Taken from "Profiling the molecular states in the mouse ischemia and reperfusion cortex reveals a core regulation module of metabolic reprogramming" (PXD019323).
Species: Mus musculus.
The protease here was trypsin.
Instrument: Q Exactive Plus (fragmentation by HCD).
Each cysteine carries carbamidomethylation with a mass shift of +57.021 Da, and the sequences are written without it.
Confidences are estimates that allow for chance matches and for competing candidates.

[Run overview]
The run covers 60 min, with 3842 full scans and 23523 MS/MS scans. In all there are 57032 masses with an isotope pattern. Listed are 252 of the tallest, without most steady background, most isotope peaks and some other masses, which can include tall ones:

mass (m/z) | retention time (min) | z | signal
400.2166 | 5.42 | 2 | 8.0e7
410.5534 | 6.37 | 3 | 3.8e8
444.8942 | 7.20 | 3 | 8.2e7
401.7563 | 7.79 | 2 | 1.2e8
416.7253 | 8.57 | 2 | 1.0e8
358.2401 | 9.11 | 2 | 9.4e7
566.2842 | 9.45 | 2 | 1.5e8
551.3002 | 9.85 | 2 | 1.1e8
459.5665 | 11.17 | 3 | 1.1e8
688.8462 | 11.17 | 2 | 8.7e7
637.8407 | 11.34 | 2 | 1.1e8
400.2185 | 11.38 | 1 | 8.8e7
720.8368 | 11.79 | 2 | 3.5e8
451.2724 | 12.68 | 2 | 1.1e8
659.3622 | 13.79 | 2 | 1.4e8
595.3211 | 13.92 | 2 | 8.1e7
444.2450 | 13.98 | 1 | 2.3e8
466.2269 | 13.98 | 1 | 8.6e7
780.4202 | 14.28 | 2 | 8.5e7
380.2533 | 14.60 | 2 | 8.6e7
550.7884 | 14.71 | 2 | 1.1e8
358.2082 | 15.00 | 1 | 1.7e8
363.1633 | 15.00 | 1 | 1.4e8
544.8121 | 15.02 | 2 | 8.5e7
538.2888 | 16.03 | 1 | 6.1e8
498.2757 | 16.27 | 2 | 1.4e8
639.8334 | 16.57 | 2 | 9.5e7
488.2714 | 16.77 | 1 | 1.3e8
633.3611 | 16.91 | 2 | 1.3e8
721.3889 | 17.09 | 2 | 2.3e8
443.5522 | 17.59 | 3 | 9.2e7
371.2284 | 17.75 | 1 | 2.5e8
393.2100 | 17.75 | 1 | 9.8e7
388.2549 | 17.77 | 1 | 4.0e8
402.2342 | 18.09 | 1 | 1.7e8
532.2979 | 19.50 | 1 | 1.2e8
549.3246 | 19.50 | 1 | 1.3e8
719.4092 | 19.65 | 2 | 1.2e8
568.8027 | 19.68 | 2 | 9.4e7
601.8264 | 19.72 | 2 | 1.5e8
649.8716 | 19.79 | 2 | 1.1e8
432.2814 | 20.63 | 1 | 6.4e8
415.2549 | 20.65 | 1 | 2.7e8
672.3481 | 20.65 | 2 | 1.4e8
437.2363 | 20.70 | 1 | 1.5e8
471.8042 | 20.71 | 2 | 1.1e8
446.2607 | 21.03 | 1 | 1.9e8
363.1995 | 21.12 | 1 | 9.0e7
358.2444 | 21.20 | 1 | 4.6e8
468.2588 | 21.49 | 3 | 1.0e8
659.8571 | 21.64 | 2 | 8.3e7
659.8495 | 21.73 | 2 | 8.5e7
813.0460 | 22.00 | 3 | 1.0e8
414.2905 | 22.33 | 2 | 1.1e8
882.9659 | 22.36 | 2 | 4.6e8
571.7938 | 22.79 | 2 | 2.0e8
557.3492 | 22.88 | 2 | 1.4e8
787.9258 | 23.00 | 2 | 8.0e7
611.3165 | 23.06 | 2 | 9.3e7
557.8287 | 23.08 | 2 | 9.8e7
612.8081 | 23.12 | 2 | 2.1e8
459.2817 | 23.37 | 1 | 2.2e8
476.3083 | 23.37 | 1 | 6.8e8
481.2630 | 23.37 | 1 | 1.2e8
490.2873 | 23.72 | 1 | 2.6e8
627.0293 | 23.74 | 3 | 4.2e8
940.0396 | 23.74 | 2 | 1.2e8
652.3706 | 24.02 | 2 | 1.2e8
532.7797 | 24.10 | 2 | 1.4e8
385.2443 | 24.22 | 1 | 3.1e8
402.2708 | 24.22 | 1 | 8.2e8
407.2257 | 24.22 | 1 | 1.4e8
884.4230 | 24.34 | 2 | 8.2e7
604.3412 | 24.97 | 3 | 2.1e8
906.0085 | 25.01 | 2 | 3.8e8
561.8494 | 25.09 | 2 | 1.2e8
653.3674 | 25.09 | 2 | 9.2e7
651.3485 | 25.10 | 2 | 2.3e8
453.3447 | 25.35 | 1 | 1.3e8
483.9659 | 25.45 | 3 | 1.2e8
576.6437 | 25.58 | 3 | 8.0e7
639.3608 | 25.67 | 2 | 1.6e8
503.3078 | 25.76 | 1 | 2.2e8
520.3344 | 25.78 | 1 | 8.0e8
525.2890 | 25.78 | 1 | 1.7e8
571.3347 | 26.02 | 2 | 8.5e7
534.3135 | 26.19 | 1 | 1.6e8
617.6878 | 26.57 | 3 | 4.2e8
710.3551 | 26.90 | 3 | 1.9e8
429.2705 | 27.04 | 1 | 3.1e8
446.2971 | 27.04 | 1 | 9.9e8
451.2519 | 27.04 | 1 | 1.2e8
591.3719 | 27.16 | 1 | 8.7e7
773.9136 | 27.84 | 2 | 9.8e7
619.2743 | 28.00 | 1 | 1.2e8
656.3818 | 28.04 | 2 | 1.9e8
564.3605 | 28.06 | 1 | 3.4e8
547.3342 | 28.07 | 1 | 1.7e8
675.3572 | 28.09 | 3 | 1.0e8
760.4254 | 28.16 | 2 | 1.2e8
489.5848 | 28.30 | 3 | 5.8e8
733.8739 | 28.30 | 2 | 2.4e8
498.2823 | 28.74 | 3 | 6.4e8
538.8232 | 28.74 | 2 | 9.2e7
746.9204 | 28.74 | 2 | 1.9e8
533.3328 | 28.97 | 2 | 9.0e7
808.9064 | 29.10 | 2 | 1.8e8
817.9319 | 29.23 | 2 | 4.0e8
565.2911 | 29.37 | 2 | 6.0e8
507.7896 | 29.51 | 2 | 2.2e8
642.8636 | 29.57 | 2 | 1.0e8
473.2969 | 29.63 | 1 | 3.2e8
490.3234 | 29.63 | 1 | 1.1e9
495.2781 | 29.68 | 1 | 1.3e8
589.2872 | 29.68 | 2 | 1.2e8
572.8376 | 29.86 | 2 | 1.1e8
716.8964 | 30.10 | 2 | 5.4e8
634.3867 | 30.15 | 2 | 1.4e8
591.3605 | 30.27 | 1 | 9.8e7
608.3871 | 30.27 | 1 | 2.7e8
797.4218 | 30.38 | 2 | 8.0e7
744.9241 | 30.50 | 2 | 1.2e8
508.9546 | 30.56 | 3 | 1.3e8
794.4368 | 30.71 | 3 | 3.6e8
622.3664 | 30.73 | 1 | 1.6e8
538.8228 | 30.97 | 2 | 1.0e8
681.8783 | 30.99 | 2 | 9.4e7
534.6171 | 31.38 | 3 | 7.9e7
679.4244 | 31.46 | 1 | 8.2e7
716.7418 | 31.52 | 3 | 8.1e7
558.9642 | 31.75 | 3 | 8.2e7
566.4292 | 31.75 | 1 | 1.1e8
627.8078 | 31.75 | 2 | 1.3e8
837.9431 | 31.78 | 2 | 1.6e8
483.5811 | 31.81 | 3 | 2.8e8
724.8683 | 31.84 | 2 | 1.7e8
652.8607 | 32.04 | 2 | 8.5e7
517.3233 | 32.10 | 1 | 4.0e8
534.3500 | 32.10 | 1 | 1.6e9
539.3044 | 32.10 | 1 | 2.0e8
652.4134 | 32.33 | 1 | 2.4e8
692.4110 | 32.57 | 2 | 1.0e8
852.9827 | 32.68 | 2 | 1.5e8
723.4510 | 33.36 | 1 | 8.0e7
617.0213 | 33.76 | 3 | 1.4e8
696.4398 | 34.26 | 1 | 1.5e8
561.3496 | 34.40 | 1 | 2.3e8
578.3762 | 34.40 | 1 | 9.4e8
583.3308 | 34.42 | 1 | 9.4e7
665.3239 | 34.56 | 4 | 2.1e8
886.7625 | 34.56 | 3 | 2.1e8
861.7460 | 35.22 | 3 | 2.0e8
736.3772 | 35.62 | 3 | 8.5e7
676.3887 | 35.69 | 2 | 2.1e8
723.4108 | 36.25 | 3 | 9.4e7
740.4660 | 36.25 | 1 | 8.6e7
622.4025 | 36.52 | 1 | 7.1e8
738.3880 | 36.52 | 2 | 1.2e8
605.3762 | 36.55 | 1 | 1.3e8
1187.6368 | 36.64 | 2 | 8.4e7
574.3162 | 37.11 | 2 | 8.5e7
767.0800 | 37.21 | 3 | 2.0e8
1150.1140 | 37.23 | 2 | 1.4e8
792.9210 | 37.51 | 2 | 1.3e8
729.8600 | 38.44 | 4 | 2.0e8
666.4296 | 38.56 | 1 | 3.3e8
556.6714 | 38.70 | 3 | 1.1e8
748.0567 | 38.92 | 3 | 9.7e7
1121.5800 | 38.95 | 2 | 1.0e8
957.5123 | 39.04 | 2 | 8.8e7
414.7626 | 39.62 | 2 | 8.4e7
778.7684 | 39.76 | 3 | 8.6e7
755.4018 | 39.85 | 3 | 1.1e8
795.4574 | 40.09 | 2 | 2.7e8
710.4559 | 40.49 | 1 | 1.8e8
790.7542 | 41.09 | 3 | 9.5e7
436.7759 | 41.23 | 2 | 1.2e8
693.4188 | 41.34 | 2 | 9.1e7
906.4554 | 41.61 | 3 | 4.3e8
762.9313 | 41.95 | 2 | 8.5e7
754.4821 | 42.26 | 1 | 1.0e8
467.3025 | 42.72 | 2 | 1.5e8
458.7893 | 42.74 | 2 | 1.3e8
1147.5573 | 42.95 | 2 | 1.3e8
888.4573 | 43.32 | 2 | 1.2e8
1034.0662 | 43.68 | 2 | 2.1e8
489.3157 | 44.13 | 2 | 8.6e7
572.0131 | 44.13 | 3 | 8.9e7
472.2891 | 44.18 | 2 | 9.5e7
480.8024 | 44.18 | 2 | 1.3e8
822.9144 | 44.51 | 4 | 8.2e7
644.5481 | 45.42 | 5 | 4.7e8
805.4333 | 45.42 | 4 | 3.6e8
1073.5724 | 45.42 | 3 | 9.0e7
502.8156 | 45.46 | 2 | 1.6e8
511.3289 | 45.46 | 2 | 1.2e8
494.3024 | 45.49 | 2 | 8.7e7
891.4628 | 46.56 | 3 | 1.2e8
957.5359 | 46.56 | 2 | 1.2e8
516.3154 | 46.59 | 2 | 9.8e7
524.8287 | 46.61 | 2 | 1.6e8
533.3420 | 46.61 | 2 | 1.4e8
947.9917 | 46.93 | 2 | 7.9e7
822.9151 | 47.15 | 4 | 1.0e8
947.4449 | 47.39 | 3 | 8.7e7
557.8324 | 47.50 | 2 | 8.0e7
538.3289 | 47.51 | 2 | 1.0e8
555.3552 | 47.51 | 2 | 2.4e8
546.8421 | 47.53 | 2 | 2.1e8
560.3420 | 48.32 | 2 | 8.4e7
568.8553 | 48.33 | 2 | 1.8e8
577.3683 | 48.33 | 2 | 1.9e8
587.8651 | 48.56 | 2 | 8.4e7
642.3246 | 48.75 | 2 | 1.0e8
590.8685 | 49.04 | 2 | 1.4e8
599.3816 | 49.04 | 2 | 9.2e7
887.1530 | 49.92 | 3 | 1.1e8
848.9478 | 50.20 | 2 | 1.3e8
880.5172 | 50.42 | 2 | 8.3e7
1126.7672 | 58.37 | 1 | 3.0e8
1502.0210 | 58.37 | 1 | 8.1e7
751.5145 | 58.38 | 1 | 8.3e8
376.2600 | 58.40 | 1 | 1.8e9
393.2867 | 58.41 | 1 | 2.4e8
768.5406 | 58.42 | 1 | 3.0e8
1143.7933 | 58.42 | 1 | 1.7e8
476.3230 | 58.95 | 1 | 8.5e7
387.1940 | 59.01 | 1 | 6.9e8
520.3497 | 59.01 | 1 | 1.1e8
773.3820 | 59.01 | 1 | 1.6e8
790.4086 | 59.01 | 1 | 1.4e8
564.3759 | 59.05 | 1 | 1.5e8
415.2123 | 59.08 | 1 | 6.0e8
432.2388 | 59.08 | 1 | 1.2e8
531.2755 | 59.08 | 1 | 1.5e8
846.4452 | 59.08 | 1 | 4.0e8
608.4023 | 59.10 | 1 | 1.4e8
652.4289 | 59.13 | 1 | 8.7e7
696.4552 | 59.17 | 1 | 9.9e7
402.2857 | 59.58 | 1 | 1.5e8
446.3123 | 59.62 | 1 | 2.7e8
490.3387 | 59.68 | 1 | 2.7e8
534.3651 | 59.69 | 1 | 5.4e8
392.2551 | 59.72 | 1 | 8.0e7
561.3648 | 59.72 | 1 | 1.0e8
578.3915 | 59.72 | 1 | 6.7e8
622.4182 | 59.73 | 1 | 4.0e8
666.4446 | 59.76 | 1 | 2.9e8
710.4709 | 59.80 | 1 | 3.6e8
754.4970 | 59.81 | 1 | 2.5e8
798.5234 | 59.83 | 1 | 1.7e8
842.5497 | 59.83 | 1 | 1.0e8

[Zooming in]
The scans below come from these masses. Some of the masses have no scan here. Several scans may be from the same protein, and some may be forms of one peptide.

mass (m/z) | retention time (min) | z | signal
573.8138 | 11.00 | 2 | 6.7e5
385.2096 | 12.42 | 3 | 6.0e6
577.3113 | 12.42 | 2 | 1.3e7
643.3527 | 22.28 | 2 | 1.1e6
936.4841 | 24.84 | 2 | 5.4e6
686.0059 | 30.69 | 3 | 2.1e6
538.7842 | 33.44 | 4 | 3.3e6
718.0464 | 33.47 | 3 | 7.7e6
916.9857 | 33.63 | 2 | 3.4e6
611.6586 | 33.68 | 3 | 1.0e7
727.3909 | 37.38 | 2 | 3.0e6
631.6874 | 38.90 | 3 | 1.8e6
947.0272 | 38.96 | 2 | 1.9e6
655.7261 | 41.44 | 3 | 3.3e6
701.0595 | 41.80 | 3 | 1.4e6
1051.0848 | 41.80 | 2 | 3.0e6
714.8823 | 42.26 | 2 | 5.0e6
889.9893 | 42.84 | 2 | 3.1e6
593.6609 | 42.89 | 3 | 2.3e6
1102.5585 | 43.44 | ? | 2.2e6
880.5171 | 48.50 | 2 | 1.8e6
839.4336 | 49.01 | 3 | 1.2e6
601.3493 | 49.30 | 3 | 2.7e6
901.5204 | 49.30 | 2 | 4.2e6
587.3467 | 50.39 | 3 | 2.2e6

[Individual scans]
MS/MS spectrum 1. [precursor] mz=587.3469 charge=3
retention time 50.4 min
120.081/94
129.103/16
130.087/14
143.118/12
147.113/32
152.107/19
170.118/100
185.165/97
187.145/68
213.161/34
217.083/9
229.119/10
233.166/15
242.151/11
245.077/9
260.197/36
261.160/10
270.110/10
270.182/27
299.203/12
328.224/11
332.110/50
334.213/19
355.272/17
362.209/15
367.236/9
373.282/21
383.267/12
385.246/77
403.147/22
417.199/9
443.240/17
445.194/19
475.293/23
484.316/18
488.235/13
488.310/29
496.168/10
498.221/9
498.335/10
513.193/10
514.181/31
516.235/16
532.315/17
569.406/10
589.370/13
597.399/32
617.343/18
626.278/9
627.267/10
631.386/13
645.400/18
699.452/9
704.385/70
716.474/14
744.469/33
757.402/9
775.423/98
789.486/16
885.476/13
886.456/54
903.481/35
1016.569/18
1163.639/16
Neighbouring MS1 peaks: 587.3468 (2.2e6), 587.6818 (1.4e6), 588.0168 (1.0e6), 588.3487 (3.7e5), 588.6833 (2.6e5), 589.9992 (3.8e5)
Peaks accounted for: immonium F 120.081; y1-H2O 129.103; y1-NH3 130.087; y1 147.113; a2 185.165; y3^2 187.145; b2 213.161; internal SE 217.083; internal DL 229.119; internal FL-CO 233.166; internal LQ 242.151; internal ED 245.077; y2 260.197; internal FL 261.160; b3 270.182; b5^2 299.203; internal LK(+86.04) 328.224; internal SED 332.110; internal K(+86.04)F-CO 334.213; y3-H2O 355.272; internal K(+86.04)F 362.209; y3 373.282; b4 383.267; internal GLK(+86.04) 385.246; internal ASED 403.147; y8-H2O^2 443.240; internal SEDL 445.194; internal LK(+86.04)F 475.293; internal VGLK(+86.04) 484.316; y4 488.310; internal GLK(+86.04)F 532.315; a5 569.406; b5 597.399; y6 704.385; a6 716.474; b6 744.469; y7 775.423; y8-H2O 885.476; y8-NH3 886.456; y8 903.481; y9 1016.569; y10 1163.639
Match: LVGLK(+86.04)FLQASEDLLK [90%]
From: Nucleoside diphosphate kinase A (Nme1, P15532)

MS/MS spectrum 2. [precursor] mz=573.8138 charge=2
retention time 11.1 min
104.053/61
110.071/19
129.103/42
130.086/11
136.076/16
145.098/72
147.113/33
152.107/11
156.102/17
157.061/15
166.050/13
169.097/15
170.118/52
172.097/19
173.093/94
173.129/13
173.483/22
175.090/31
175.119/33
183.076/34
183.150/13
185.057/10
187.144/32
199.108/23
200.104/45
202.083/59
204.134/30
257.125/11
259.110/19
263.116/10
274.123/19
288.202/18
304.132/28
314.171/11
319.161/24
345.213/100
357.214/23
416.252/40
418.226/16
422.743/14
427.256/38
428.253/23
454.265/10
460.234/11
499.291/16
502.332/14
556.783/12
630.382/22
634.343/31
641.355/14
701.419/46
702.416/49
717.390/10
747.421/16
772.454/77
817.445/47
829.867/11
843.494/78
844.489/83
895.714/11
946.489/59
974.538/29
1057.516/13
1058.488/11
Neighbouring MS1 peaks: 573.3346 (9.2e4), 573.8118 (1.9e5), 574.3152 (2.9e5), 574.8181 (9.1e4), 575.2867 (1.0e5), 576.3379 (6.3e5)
Peaks accounted for: immonium M 104.053; y1-H2O 129.103; y1-NH3 130.086; a2 145.098; y1 147.113; b2 173.093; internal AMA 274.123; b3 304.132; y3 345.213; internal AAK(+86.04) 357.214; y4 416.252; internal AAAK(+86.04) 428.253; internal AK(+86.04)AP 454.265; y5 630.382; y6 701.419; y7 772.454; y8 843.494; y9 974.538
Match: TAMAAAK(+86.04)APTK [90%]
From: Large ribosomal subunit protein eL24 (Rpl24, Q8BP67)

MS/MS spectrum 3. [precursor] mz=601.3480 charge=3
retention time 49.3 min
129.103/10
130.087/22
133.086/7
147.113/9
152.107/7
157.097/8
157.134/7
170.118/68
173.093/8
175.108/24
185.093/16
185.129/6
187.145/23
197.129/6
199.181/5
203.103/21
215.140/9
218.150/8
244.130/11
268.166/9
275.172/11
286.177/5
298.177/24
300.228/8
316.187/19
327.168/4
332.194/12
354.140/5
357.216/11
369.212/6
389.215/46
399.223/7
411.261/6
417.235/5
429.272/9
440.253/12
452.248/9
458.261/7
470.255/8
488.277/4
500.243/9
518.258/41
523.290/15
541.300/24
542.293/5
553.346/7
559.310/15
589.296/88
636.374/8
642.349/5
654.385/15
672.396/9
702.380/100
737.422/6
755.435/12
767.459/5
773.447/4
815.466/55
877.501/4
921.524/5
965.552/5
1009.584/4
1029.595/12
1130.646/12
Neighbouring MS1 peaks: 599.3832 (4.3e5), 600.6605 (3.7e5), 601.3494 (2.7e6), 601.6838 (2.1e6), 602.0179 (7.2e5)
Peaks accounted for: y1-H2O 129.103; y1-NH3 130.087; y1 147.113; internal AI-CO 157.134; internal TA 173.093; a2 175.108; b2-H2O 185.093; internal AI 185.129; internal TL-CO 187.145; internal TL-H2O 197.129; b2 203.103; internal TL 215.140; y2 218.150; internal TAA 244.130; internal LTA-H2O 268.166; y3 275.172; internal LTA 286.177; b3-H2O 298.177; b3 316.187; y4 332.194; internal LTAA 357.216; y5 389.215; b4-H2O 399.223; internal ITK(+86.04)-H2O 411.261; b4 417.235; internal ITK(+86.04) 429.272; b5 488.277; y6-H2O 500.243; y6 518.258; b6-H2O 541.300; b6 559.310; y7 589.296; b7-H2O 654.385; b7 672.396; y8 702.380; b8-H2O 755.435; b8 773.447; y9 815.466; y10 1029.595; y11 1130.646
Match: TTLTAAITK(+86.04)ILAEGGGAK [90%]
From: Elongation factor Tu, mitochondrial (Tufm, Q8BFR5)

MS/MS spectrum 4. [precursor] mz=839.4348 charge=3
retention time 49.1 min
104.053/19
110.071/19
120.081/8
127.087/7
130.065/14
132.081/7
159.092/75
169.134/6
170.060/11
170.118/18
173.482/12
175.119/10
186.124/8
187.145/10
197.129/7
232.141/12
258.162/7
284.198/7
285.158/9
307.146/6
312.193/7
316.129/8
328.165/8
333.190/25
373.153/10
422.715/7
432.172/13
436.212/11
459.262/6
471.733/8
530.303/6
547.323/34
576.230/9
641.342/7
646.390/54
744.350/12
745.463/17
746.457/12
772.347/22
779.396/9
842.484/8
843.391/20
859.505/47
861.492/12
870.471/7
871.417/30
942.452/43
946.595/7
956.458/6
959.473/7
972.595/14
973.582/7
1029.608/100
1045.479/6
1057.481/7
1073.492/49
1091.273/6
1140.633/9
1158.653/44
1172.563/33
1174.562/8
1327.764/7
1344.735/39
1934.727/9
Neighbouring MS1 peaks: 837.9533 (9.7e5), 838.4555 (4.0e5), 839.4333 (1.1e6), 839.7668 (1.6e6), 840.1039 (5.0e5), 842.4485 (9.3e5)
Peaks accounted for: immonium M 104.053; immonium H 110.071; immonium W 159.092; internal PV-CO 169.134; y1 175.119; internal PV 197.129; y2 232.141; internal GLN 285.158; internal WE 316.129; y3 333.190; internal WEG 373.153; b3 432.172; b8^2 436.212; b9^2 471.733; y4-NH3 530.303; y4 547.323; b5 576.230; y5 646.390; b13^2 744.350; y6 745.463; b7 772.347; y7-NH3 842.484; y7 859.505; b8 871.417; b9 942.452; y8 972.595; y9 1029.608; b10 1073.492; y10-H2O 1140.633; y10 1158.653; b11 1172.563; y11 1344.735
Match: YMHSGPVVAMVWEGLNVVK(+86.04)TGR [90%]
From: Nucleoside diphosphate kinase A (Nme1, P15532)

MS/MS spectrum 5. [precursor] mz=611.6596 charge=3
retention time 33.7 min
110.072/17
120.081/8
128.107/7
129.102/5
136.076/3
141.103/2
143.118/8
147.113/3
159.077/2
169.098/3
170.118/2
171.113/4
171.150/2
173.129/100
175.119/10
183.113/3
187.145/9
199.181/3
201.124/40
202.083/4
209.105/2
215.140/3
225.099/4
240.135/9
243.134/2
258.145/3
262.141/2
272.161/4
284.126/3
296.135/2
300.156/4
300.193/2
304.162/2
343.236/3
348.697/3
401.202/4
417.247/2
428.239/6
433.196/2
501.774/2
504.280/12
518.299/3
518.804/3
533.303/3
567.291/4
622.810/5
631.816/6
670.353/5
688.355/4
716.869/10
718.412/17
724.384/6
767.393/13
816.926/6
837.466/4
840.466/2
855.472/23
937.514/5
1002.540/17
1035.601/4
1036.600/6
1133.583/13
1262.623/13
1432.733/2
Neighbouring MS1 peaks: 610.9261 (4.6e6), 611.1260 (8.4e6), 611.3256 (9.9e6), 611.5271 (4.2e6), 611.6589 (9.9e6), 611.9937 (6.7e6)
Peaks accounted for: immonium H 110.072; immonium F 120.081; internal GI-CO 143.118; internal TG 159.077; internal GI 171.113; a2 173.129; y1 175.119; b2-H2O 183.113; b2 201.124; internal IE-CO 215.140; internal VTG-H2O 240.135; internal IE 243.134; internal VTG 258.145; internal TGI 272.161; internal GIE 300.156; b3 300.193; y2 304.162; internal TGIE 401.202; y3 417.247; y6^2 428.239; y7^2 501.774; y4 504.280; y8^2 567.291; y9-H2O^2 622.810; y9^2 631.816; y10^2 688.355; y11^2 716.869; y5 718.412; y12^2 767.393; y13^2 816.926; y6-H2O 837.466; y6 855.472; y7 1002.540; y8 1133.583; y9 1262.623; y11 1432.733
Match: TVVTGIEMFHK(+86.04)SLER [90%]
From: Elongation factor Tu, mitochondrial (Tufm, Q8BFR5)

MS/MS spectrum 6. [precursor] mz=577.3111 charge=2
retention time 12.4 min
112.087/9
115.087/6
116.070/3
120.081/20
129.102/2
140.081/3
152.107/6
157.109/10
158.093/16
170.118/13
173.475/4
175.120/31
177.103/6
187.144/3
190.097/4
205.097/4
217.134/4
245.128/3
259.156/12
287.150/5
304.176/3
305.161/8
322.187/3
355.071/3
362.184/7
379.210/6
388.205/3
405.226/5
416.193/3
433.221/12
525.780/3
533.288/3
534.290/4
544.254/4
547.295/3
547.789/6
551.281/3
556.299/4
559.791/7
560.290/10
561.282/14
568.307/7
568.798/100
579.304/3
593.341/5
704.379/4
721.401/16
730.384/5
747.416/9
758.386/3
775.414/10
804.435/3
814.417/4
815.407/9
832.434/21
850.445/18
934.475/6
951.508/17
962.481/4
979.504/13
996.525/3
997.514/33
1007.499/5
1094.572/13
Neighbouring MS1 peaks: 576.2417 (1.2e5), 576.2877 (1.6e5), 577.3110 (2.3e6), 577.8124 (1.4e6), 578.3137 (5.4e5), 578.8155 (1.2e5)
Peaks accounted for: immonium R-NH3 112.087; immonium F 120.081; y1-H2O 157.109; y1-NH3 158.093; y1 175.120; internal GF-CO 177.103; internal GF 205.097; b2-NH3 287.150; b2 304.176; y2-NH3 305.161; y2 322.187; y3-NH3 362.184; y3 379.210; a3 405.226; b3-NH3 416.193; b3 433.221; a4 533.288; b4-NH3 544.254; b4 561.282; parent-H2O^2 568.307; parent-NH3^2 568.798; y4 593.341; y5-NH3 704.379; y5 721.401; a5 747.416; b5-NH3 758.386; b5 775.414; a6 804.435; b6-H2O 814.417; b6-NH3 815.407; b6 832.434; y6 850.445; a7 951.508; b7-NH3 962.481; b7 979.504; y7 997.514
Match: RFEQK(+86.04)GFR [90%]
From: Nucleoside diphosphate kinase A (Nme1, P15532) (or a close relative)

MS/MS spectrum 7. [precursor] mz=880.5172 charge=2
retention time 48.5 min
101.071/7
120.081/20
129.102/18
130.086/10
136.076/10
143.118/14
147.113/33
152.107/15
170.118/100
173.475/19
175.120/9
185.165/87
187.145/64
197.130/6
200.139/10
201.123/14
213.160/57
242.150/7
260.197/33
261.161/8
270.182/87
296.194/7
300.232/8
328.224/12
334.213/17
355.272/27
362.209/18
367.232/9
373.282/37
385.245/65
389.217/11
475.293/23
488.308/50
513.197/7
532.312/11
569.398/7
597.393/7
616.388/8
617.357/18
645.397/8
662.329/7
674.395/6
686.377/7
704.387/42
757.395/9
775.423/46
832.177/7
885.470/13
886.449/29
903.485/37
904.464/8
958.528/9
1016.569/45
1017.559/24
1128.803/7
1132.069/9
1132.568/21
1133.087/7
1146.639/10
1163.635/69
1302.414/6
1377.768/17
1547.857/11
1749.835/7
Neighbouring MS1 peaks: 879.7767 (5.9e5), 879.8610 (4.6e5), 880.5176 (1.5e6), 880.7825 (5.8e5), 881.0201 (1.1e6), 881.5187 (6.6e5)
Same neutral mass as scan 1, in a different charge state, but 2 min earlier. The peaks in common include that scan's y2, y3, y4, y6, y7, y8, y9 and y10.
Peaks accounted for: immonium Q 101.071; immonium F 120.081; y1-H2O 129.102; y1-NH3 130.086; y1 147.113; a2 185.165; b2 213.160; internal LQ 242.150; y2 260.197; internal FL 261.161; b3 270.182; internal LK(+86.04) 328.224; internal K(+86.04)F-CO 334.213; y3-H2O 355.272; internal K(+86.04)F 362.209; y3 373.282; internal GLK(+86.04) 385.245; internal FLQ 389.217; internal LK(+86.04)F 475.293; y4 488.308; internal GLK(+86.04)F 532.312; b5 597.393; y5 617.357; y6-H2O 686.377; y6 704.387; y7 775.423; y8-H2O 885.470; y8-NH3 886.449; y8 903.485; y9 1016.569; y10 1163.635; y11 1377.768; y13 1547.857
Match: LVGLK(+86.04)FLQASEDLLK [90%]
From: Nucleoside diphosphate kinase A (Nme1, P15532)

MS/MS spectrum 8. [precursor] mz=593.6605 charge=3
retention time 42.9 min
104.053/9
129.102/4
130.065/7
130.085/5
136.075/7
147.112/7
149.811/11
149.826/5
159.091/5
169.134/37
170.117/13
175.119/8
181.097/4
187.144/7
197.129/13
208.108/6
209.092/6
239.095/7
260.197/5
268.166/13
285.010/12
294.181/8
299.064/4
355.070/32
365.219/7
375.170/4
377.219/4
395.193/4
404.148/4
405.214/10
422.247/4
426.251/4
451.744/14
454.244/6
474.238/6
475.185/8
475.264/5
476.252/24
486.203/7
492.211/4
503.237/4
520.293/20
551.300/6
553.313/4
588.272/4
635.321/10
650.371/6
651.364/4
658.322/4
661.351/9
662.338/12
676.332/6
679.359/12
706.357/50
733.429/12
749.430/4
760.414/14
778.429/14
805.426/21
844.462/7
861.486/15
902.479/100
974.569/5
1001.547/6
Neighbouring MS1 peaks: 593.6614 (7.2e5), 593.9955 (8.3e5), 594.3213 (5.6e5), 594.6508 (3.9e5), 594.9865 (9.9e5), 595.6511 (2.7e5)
Peaks accounted for: immonium M 104.053; immonium W 159.091; internal PV-CO 169.134; y1 175.119; internal PV 197.129; b2-H2O 208.108; b2-NH3 209.092; internal PVA 268.166; internal PPV 294.181; internal PPVA 365.219; b4-NH3 405.214; y7^2 451.744; internal PVAW 454.244; b5-H2O 475.264; b5-NH3 476.252; y3 520.293; internal PPVAW 551.300; internal PVAWV 553.313; y4 635.321; internal PPVAWV 650.371; a6 651.364; b6-H2O 661.351; b6-NH3 662.338; b6 679.359; y5 706.357; b7-H2O 760.414; b7 778.429; y6 805.426; y7 902.479; y8 1001.547
Match: QPPVAWVVPVADK(+86.04)MR [90%]
From: Epidermal growth factor receptor substrate 15-like 1 (Eps15l1, Q60902)

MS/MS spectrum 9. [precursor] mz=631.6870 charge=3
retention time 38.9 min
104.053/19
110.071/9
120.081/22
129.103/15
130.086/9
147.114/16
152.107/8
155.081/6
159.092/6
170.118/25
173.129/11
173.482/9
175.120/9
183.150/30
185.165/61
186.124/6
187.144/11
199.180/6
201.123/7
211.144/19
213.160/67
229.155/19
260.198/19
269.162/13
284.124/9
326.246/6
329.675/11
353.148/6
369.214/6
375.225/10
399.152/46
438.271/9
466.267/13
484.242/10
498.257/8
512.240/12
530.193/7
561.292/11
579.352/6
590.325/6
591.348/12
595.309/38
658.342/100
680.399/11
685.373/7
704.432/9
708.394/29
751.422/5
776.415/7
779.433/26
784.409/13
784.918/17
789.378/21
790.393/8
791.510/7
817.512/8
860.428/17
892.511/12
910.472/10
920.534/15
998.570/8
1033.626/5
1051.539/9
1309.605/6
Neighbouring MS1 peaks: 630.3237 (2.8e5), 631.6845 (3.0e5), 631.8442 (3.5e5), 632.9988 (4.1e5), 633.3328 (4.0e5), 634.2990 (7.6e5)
Peaks accounted for: immonium M 104.053; y1-H2O 129.103; y1-NH3 130.086; y1 147.114; internal PG 155.081; internal LP-CO 183.150; a2 185.165; internal LP 211.144; b2 213.160; y2 260.198; internal PGE 284.124; b3 326.246; y6^2 329.675; internal PGK(+86.04) 369.214; y3 375.225; internal PGED 399.152; internal PPGK(+86.04) 466.267; internal PGK(+86.04)E 498.257; internal PGEDL 512.240; y5 561.292; internal PPGK(+86.04)E 595.309; y6 658.342; internal PPGK(+86.04)EL 708.394; y14^2 784.409; y14^2 M+1 784.918; y7 789.378; b7 791.510; y8 860.428; b8 920.534; b9 1033.626
Match: VILPPGK(+86.04)ELAMPGEDLK [90%]
From: Elongation factor Tu, mitochondrial (Tufm, Q8BFR5)

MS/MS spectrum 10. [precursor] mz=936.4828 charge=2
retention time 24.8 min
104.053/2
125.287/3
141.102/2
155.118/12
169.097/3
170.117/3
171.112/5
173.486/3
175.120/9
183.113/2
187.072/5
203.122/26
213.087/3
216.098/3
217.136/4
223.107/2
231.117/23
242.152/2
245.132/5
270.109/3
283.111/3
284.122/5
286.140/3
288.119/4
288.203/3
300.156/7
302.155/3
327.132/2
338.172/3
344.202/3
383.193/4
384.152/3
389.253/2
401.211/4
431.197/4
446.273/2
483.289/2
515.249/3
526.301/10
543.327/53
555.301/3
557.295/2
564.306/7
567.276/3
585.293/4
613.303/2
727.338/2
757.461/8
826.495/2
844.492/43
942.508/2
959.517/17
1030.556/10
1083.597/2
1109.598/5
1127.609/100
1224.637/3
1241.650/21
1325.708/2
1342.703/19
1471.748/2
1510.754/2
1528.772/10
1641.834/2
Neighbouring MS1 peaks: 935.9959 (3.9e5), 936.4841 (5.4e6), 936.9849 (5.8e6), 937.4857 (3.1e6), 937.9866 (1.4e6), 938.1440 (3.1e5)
Peaks accounted for: immonium M 104.053; internal PA-CO 141.102; internal PA 169.097; internal LG 171.112; y1 175.120; internal GE 187.072; a2 203.122; internal TN 216.098; internal ML-CO 217.136; b2 231.117; internal ML 245.132; internal GET-H2O 270.109; internal GET 288.119; y2 288.203; internal LGE 300.156; internal MLG 302.155; b3 344.202; y3 389.253; internal MLGE 431.197; y4 446.273; y5-NH3 526.301; y5 543.327; y10-H2O^2 555.301; y10^2 564.306; internal PADSK(+86.04) 585.293; b6-H2O 613.303; b7-H2O 727.338; y6 757.461; y7 844.492; y8 959.517; y9 1030.556; y10-H2O 1109.598; y10 1127.609; y11-NH3 1224.637; y11 1241.650; y12 1342.703; y13 1471.748; y14-H2O 1510.754; y14 1528.772; y15 1641.834
Match: VMLGETNPADSK(+86.04)PGTIR [90%]
From: Nucleoside diphosphate kinase A (Nme1, P15532) (or a close relative)

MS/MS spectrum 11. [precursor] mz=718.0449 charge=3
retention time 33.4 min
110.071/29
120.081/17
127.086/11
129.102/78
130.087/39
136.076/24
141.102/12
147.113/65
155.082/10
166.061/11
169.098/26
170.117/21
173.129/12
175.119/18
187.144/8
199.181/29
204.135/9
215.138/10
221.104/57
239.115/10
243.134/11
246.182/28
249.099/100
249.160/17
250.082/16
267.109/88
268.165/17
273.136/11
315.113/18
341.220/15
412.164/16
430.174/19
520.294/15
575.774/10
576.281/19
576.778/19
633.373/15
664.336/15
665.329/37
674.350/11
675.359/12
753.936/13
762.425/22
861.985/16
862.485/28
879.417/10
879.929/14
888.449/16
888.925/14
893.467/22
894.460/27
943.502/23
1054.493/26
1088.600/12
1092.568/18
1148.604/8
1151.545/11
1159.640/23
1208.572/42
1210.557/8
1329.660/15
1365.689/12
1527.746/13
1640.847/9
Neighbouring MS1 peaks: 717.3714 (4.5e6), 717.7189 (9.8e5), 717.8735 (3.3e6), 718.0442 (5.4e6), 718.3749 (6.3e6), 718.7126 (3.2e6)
Peaks accounted for: immonium H 110.071; immonium F 120.081; y1-H2O 129.102; y1-NH3 130.087; immonium Y 136.076; y1 147.113; a2 239.115; y2 246.182; b2-H2O 249.099; b2 267.109; b3-H2O 412.164; b3 430.174; y12^2 753.936; y14^2 861.985; y14^2 M+1 862.485; b14-NH3^2 888.925; y15^2 943.502
Match: EHYTDLK(+86.04)DRPFFTGLVK [30%]
From: Nucleoside diphosphate kinase A (Nme1, P15532), if the peptide is right

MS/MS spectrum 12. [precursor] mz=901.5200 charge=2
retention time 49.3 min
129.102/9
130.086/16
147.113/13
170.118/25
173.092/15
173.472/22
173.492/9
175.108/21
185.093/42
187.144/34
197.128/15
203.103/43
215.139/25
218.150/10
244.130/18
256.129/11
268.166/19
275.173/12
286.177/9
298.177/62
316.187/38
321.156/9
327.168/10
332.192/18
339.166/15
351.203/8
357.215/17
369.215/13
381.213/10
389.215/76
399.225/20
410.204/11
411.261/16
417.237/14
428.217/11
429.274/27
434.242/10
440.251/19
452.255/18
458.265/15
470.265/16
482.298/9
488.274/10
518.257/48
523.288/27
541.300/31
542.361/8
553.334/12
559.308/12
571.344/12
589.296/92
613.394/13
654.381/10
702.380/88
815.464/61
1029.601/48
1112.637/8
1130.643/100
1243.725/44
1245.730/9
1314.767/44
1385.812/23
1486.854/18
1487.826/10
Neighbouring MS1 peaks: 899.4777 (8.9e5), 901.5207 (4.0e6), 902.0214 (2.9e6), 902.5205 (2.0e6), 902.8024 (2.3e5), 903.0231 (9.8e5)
The same neutral mass as scan 3, at another charge and at about the same time. Recurring here: scan 3's y4, y5, y6, y7, y8, y9, y10 and y11.
Peaks accounted for: y1-H2O 129.102; y1-NH3 130.086; y1 147.113; internal TA 173.092; a2 175.108; b2-H2O 185.093; internal TL-CO 187.144; internal TL-H2O 197.128; b2 203.103; internal TL 215.139; y2 218.150; internal TAA 244.130; internal LTA-H2O 268.166; y3 275.173; internal LTA 286.177; b3-H2O 298.177; b3 316.187; y4 332.192; internal LTAA 357.215; y5 389.215; b4-H2O 399.225; internal ITK(+86.04)-H2O 411.261; b4 417.237; internal ITK(+86.04) 429.274; b5-H2O 470.265; b5 488.274; y6 518.257; b6-H2O 541.300; b6 559.308; y7 589.296; b7-H2O 654.381; y8 702.380; y9 815.464; y10 1029.601; y11-H2O 1112.637; y11 1130.643; y12 1243.725; y13 1314.767; y14 1385.812; y15 1486.854
Match: TTLTAAITK(+86.04)ILAEGGGAK [90%]
From: Elongation factor Tu, mitochondrial (Tufm, Q8BFR5)

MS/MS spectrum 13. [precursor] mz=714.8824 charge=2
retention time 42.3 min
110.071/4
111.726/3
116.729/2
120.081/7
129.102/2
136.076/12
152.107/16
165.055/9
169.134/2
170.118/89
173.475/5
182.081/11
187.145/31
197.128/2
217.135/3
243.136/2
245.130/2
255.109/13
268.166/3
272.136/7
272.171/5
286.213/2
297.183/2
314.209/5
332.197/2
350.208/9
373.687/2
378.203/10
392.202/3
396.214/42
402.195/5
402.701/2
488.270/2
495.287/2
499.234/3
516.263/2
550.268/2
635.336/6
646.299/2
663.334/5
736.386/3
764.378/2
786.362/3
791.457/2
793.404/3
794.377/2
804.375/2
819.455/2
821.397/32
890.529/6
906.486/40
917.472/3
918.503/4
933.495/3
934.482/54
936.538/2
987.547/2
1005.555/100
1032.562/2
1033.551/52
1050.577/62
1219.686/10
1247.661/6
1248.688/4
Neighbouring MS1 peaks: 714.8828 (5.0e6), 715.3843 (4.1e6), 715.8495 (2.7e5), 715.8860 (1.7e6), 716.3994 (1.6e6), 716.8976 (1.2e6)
Peaks accounted for: immonium F 120.081; immonium Y 136.076; y1 182.081; b2-NH3 255.109; b2 272.136; b6-H2O^2 373.687; y2-H2O 378.203; internal PFF 392.202; y2 396.214; b7-H2O^2 402.195; y3 495.287; b4-NH3 499.234; b4 516.263; internal PFFTG 550.268; a5 635.336; b5-NH3 646.299; b5 663.334; b6 764.378; a7 793.404; b7-NH3 804.375; b7 821.397; a8 906.486; b8 934.482; a9 1005.555; b9 1033.551
Match: DRPFFTGLVK(+86.04)Y [90%]
From: Nucleoside diphosphate kinase A (Nme1, P15532)

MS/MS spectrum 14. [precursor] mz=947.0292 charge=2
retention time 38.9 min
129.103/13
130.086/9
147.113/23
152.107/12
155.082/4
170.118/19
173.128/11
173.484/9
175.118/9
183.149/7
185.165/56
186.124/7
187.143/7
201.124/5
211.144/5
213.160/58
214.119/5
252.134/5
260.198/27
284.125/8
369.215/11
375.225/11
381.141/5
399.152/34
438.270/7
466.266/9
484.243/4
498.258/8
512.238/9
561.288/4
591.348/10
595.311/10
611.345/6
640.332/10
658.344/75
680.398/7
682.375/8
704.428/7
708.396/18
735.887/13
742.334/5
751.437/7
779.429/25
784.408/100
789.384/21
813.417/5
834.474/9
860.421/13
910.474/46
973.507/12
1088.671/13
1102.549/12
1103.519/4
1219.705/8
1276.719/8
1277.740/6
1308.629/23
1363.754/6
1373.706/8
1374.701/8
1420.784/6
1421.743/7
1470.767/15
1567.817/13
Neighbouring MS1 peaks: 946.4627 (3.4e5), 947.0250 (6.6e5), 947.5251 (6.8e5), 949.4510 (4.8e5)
The same neutral mass as scan 9, at another charge and at about the same time. Shared peaks include that scan's y1, y2, y3, y5, y6, y7, y8 and y14^2.
Peaks accounted for: y1-H2O 129.103; y1-NH3 130.086; y1 147.113; internal PG 155.082; internal LP-CO 183.149; a2 185.165; internal LP 211.144; b2 213.160; internal PPG 252.134; y2 260.198; internal PGE 284.125; internal PGK(+86.04) 369.215; y3 375.225; internal PGED 399.152; internal PPGK(+86.04) 466.266; internal PGK(+86.04)E 498.258; internal PGEDL 512.238; y5 561.288; internal PPGK(+86.04)E 595.311; internal PGK(+86.04)EL 611.345; y6-H2O 640.332; y6 658.344; internal PGK(+86.04)ELA 682.375; internal PPGK(+86.04)EL 708.396; y13^2 735.887; y14^2 784.408; y7 789.384; y8 860.421; y9 973.507; y10 1102.549; y12 1373.706; y12 M+1 1374.701; y13 1470.767; y14 1567.817
Match: VILPPGK(+86.04)ELAMPGEDLK [90%]
From: Elongation factor Tu, mitochondrial (Tufm, Q8BFR5)

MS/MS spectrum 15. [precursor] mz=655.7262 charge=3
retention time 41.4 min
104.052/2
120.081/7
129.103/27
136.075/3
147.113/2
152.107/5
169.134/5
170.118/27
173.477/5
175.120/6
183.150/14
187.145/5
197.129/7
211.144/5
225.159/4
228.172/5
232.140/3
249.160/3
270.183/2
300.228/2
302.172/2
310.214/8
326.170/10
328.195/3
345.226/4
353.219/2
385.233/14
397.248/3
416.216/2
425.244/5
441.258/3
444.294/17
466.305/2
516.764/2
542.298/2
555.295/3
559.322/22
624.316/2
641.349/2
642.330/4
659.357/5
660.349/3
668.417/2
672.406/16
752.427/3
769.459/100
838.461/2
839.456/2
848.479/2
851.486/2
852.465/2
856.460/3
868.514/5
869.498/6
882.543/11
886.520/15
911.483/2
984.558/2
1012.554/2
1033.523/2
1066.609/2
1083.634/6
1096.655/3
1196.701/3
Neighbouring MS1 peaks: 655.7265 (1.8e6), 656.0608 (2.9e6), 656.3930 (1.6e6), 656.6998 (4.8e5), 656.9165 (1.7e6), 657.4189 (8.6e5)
Peaks accounted for: immonium M 104.052; internal PV-CO 169.134; y1 175.120; internal PV 197.129; b2-NH3 211.144; b2 228.172; y2 232.140; internal VLG 270.183; internal SK(+86.04) 302.172; internal PVL 310.214; internal PLD 326.170; y3-NH3 328.195; y3 345.226; y7^2 385.233; internal NSK(+86.04) 416.216; internal PLDV 425.244; internal PVLM 441.258; y4 444.294; y5-NH3 542.298; internal PVLMN 555.295; y5 559.322; internal PVLMNS 642.330; b6 668.417; y6 672.406; y7-NH3 752.427; y7 769.459; b8-H2O 851.486; b8-NH3 852.465; b8 869.498; y8 882.543; b9-NH3 1066.609; b9 1083.634; b10 1196.701
Match: VKPVLMNSK(+86.04)LPLDVLGR [90%]
From: Epidermal growth factor receptor substrate 15-like 1 (Eps15l1, Q60902)

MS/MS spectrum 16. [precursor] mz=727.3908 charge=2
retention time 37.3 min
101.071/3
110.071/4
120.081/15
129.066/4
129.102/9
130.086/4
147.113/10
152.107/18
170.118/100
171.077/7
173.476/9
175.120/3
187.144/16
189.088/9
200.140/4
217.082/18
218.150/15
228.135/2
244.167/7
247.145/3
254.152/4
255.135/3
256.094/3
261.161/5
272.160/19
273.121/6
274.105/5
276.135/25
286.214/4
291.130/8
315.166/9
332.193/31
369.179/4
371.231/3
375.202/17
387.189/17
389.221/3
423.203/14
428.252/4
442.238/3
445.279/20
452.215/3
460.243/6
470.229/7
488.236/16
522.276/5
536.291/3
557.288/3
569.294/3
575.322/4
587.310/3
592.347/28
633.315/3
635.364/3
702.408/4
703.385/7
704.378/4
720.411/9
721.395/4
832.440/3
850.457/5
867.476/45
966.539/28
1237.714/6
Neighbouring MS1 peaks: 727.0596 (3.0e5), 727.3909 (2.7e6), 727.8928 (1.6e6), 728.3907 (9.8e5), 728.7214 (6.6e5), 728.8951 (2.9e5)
Peaks accounted for: immonium Q 101.071; immonium F 120.081; y1-H2O 129.102; y1-NH3 130.086; y1 147.113; a2 189.088; y2-H2O 200.140; b2 217.082; y2 218.150; internal LN 228.135; internal GK(+86.04)-CO 244.167; internal VF 247.145; b3-H2O 256.094; internal FL 261.161; internal GK(+86.04) 272.160; b3 274.105; internal FQ 276.135; y3-NH3 315.166; y3 332.193; internal GK(+86.04)V 371.231; internal VFQ 375.202; internal DGK(+86.04) 387.189; internal QFL 389.221; b7-NH3^2 423.203; y4-NH3 428.252; y4 445.279; a4 460.243; b4-H2O 470.229; b4 488.236; internal VFQF 522.276; internal FQFL 536.291; b5-H2O 569.294; y5-NH3 575.322; b5 587.310; y5 592.347; y6-NH3 703.385; y6 720.411; y7 867.476; y8 966.539
Match: TDGK(+86.04)VFQFLNAK [90%]
From: Large ribosomal subunit protein eL24 (Rpl24, Q8BP67)

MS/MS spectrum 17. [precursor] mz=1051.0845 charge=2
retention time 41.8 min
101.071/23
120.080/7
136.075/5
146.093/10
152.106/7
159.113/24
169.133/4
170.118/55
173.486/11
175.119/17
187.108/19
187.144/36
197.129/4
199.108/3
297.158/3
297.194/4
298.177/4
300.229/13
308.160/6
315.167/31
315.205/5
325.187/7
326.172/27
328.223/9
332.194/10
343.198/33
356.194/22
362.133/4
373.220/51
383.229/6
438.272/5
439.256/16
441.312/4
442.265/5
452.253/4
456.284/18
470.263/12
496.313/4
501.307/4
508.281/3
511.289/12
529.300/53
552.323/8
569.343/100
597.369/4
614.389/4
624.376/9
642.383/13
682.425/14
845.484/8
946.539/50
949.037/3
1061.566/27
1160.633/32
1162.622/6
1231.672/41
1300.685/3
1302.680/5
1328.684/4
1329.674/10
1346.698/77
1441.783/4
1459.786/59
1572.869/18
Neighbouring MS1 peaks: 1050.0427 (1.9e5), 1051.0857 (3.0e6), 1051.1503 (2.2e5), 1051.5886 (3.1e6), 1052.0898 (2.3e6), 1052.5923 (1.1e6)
Peaks accounted for: immonium Q 101.071; immonium Y 136.075; a2 159.113; internal PV-CO 169.133; y1 175.119; b2 187.108; internal PV 197.129; internal PT 199.108; b3-H2O 297.158; internal VPT 298.177; internal K(+86.04)L-CO 300.229; b3 315.167; internal QK(+86.04)-CO 315.205; internal K(+86.04)L 328.223; internal QK(+86.04) 343.198; y3-NH3 356.194; y3 373.220; internal K(+86.04)LL 441.312; internal VQK(+86.04) 442.265; internal QK(+86.04)L 456.284; a4 501.307; b4-H2O 511.289; b4 529.300; y5 569.343; a5 614.389; b5-H2O 624.376; b5 642.383; y6 682.425; y7 845.484; y8 946.539; y16-H2O^2 949.037; y9 1061.566; y10 1160.633; y11 1231.672; y12-H2O 1328.684; y12-NH3 1329.674; y12 1346.698; y13-H2O 1441.783; y13 1459.786; y14 1572.869
Match: SVQK(+86.04)LLDAVDTYIPVPTR [90%]
From: Elongation factor Tu, mitochondrial (Tufm, Q8BFR5)

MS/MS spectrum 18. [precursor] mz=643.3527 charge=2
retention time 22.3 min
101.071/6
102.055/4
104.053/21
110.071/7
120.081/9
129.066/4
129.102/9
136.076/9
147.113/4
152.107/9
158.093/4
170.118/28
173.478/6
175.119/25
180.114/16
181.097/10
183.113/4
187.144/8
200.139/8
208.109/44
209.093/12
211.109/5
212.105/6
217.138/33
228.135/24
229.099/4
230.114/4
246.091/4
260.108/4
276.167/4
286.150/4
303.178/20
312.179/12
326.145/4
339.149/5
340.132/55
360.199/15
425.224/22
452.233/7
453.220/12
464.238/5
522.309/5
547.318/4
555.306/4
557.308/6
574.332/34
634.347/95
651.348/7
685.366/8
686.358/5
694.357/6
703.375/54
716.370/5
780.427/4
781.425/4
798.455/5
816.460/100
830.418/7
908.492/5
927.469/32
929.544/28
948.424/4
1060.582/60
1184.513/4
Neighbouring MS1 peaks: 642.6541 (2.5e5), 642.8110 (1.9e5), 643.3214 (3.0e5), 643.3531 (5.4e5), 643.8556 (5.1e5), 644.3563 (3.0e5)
Peaks accounted for: a1 101.071; immonium E 102.055; immonium M 104.053; y1-NH3 158.093; y1 175.119; b2-H2O 208.109; b2-NH3 209.093; internal PM 229.099; y2-NH3 286.150; y2 303.178; b3-H2O 339.149; b3-NH3 340.132; y3 360.199; b4-H2O 452.233; b4-NH3 453.220; y4-NH3 557.308; y4 574.332; parent-H2O^2 634.347; y5-H2O 685.366; b6-H2O 694.357; y5 703.375; y6-H2O 798.455; y6 816.460; b7-H2O 908.492; y7 929.544; y8 1060.582
Match: QPMILEK(+86.04)GQR [90%]
From: Elongation factor Tu, mitochondrial (Tufm, Q8BFR5)

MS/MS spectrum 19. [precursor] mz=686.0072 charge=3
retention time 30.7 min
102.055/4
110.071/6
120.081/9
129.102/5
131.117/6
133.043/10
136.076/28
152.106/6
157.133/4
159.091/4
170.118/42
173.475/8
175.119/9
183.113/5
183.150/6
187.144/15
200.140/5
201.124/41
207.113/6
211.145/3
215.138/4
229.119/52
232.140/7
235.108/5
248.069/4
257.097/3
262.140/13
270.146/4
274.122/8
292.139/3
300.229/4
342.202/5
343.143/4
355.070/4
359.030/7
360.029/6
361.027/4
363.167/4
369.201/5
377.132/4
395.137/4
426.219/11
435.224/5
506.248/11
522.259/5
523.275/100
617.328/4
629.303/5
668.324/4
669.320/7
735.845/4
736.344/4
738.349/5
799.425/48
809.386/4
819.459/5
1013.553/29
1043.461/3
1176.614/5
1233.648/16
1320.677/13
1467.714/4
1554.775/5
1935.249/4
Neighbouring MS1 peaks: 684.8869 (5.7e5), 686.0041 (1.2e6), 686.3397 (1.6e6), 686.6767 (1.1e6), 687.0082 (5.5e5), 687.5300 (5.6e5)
Peaks accounted for: immonium E 102.055; immonium H 110.071; immonium F 120.081; immonium C(cam) 133.043; immonium Y 136.076; y1 175.119; a2 201.124; internal SF-CO 207.113; b2 229.119; y2 232.140; internal SF 235.108; internal CS 248.069; y5^2 262.140; internal LC 274.122; internal PGH 292.139; b3 342.202; y3 369.201; internal CSF-H2O 377.132; internal CSF 395.137; y4 426.219; internal GYK(+86.04) 435.224; y5-NH3 506.248; internal SGYK(+86.04) 522.259; y5 523.275; y10^2 617.328; b10^2 629.303; y6-NH3 669.320; b6 736.344; y7 799.425; y8 1013.553; b9 1043.461; y9 1176.614; y10 1233.648; y11 1320.677; y12 1467.714; y13 1554.775
Match: VELCSFSGYK(+86.04)IYPGHGR [90%]
From: Large ribosomal subunit protein eL24 (Rpl24, Q8BP67)

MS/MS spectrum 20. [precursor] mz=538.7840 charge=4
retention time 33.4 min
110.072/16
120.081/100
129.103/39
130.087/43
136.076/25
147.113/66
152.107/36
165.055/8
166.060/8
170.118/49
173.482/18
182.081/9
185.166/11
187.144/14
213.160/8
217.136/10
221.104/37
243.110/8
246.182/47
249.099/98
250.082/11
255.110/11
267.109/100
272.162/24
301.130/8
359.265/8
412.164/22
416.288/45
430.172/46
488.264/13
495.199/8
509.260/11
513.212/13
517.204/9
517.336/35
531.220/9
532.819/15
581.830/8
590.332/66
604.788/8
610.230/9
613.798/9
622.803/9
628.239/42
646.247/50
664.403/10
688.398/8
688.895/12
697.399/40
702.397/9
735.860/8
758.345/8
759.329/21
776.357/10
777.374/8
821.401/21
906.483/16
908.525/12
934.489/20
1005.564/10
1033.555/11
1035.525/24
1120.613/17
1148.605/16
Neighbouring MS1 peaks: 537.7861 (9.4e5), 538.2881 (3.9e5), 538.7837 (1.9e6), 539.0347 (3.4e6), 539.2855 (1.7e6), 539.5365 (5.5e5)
Peaks accounted for: immonium H 110.072; immonium F 120.081; y1-H2O 129.103; y1-NH3 130.087; immonium Y 136.076; y1 147.113; internal LV-CO 185.166; internal LV 213.160; y2 246.182; b2-H2O 249.099; b2 267.109; internal TGL 272.162; internal HY 301.130; y3 359.265; b3-H2O 412.164; y4 416.288; b3 430.172; b4-H2O 513.212; internal HYTD 517.204; y5 517.336; b4 531.220; y9^2 532.819; y10^2 590.332; b9-H2O^2 613.798; b9^2 622.803; b5-H2O 628.239; b5 646.247; y6 664.403; y11-H2O^2 688.398; y11-H2O^2 M+1 688.895; y11^2 697.399; b11-H2O^2 735.860; b6 759.329; y8 908.525
Match: EHYTDLK(+86.04)DRPFFTGLVK [90%]
From: Nucleoside diphosphate kinase A (Nme1, P15532)

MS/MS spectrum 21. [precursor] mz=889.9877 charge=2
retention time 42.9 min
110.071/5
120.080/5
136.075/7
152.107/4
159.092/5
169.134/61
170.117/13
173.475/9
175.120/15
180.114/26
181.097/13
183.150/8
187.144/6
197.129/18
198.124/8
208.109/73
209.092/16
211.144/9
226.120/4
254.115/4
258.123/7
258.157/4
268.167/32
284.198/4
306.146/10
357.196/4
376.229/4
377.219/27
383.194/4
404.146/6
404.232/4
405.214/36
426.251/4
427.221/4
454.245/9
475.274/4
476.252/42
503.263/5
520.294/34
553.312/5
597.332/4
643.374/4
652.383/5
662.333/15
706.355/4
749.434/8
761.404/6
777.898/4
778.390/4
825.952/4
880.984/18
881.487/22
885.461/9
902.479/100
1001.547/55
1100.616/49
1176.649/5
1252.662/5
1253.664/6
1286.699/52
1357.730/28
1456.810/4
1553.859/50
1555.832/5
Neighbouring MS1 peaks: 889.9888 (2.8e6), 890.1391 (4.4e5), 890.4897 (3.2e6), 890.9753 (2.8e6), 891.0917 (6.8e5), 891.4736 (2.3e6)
Same neutral mass as scan 8, in a different charge state and at about the same time. The peaks in common include that scan's y1, y3, y5, y7 and y8.
Peaks accounted for: immonium W 159.092; internal PV-CO 169.134; y1 175.120; internal PV 197.129; a2 198.124; b2-H2O 208.109; b2-NH3 209.092; b2 226.120; internal AW 258.123; internal PVA 268.167; b3-NH3 306.146; internal VAW 357.196; internal PVAD 383.194; b4-H2O 404.232; b4-NH3 405.214; internal PVAW 454.245; b5-H2O 475.274; b5-NH3 476.252; y3-NH3 503.263; y3 520.294; internal PVAWV 553.312; internal PVAWVV 652.383; b6-NH3 662.333; y5 706.355; b7-NH3 761.404; y14^2 825.952; parent-H2O^2 880.984; parent-H2O^2 M+1 881.487; y7-NH3 885.461; y7 902.479; y8 1001.547; y9 1100.616; y10 1286.699; y11 1357.730; y12 1456.810; y13 1553.859
Match: QPPVAWVVPVADK(+86.04)MR [90%]
From: Epidermal growth factor receptor substrate 15-like 1 (Eps15l1, Q60902)

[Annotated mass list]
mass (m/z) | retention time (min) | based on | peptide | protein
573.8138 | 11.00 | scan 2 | TAMAAAK(+86.04)APTK | Rpl24
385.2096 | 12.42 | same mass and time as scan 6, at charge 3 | RFEQK(+86.04)GFR | Nme1 (or a close relative)
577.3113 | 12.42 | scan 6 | RFEQK(+86.04)GFR | Nme1 (or a close relative)
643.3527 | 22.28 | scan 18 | QPMILEK(+86.04)GQR | Tufm
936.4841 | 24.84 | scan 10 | VMLGETNPADSK(+86.04)PGTIR | Nme1 (or a close relative)
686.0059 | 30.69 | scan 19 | VELCSFSGYK(+86.04)IYPGHGR | Rpl24
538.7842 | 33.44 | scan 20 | EHYTDLK(+86.04)DRPFFTGLVK | Nme1
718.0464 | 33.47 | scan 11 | EHYTDLK(+86.04)DRPFFTGLVK (only a guess) | Nme1, if the peptide is right
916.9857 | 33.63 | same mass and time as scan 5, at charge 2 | TVVTGIEMFHK(+86.04)SLER | Tufm
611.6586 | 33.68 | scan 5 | TVVTGIEMFHK(+86.04)SLER | Tufm
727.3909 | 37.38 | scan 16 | TDGK(+86.04)VFQFLNAK | Rpl24
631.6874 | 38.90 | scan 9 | VILPPGK(+86.04)ELAMPGEDLK | Tufm
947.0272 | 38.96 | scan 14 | VILPPGK(+86.04)ELAMPGEDLK | Tufm
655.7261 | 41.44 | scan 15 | VKPVLMNSK(+86.04)LPLDVLGR | Eps15l1
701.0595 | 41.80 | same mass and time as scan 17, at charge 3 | SVQK(+86.04)LLDAVDTYIPVPTR | Tufm
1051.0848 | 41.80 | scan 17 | SVQK(+86.04)LLDAVDTYIPVPTR | Tufm
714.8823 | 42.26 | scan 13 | DRPFFTGLVK(+86.04)Y | Nme1
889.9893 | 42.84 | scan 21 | QPPVAWVVPVADK(+86.04)MR | Eps15l1
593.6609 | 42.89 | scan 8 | QPPVAWVVPVADK(+86.04)MR | Eps15l1
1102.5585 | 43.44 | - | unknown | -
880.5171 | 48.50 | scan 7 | LVGLK(+86.04)FLQASEDLLK | Nme1
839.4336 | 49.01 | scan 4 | YMHSGPVVAMVWEGLNVVK(+86.04)TGR | Nme1
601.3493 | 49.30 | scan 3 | TTLTAAITK(+86.04)ILAEGGGAK | Tufm
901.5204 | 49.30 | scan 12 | TTLTAAITK(+86.04)ILAEGGGAK | Tufm
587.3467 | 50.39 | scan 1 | LVGLK(+86.04)FLQASEDLLK | Nme1

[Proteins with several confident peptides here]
- Scans 1, 4, 6, 7, 10, 13 and 20: 6 peptides of Nucleoside diphosphate kinase A (Nme1, P15532). These scans cover residues 27-105 of its 152 residues. 2 of the peptides could also come from a close relative. Scan 11 may belong here too.
- Scans 2, 16 and 19: 3 peptides of Large ribosomal subunit protein eL24 (Rpl24, Q8BP67). These scans cover residues 3-19, 24-35 and 125-135 of its 157 residues.
- Scans 3, 5, 9, 12, 14, 17 and 18: 5 peptides of Elongation factor Tu, mitochondrial (Tufm, Q8BFR5). These scans cover residues 71-88, 235-252, 301-315, 389-405 and 412-421 of its 452 residues.
- Scans 8, 15 and 21: 2 peptides of Epidermal growth factor receptor substrate 15-like 1 (Eps15l1, Q60902). These scans cover residues 150-166 and 262-276 of its 907 residues.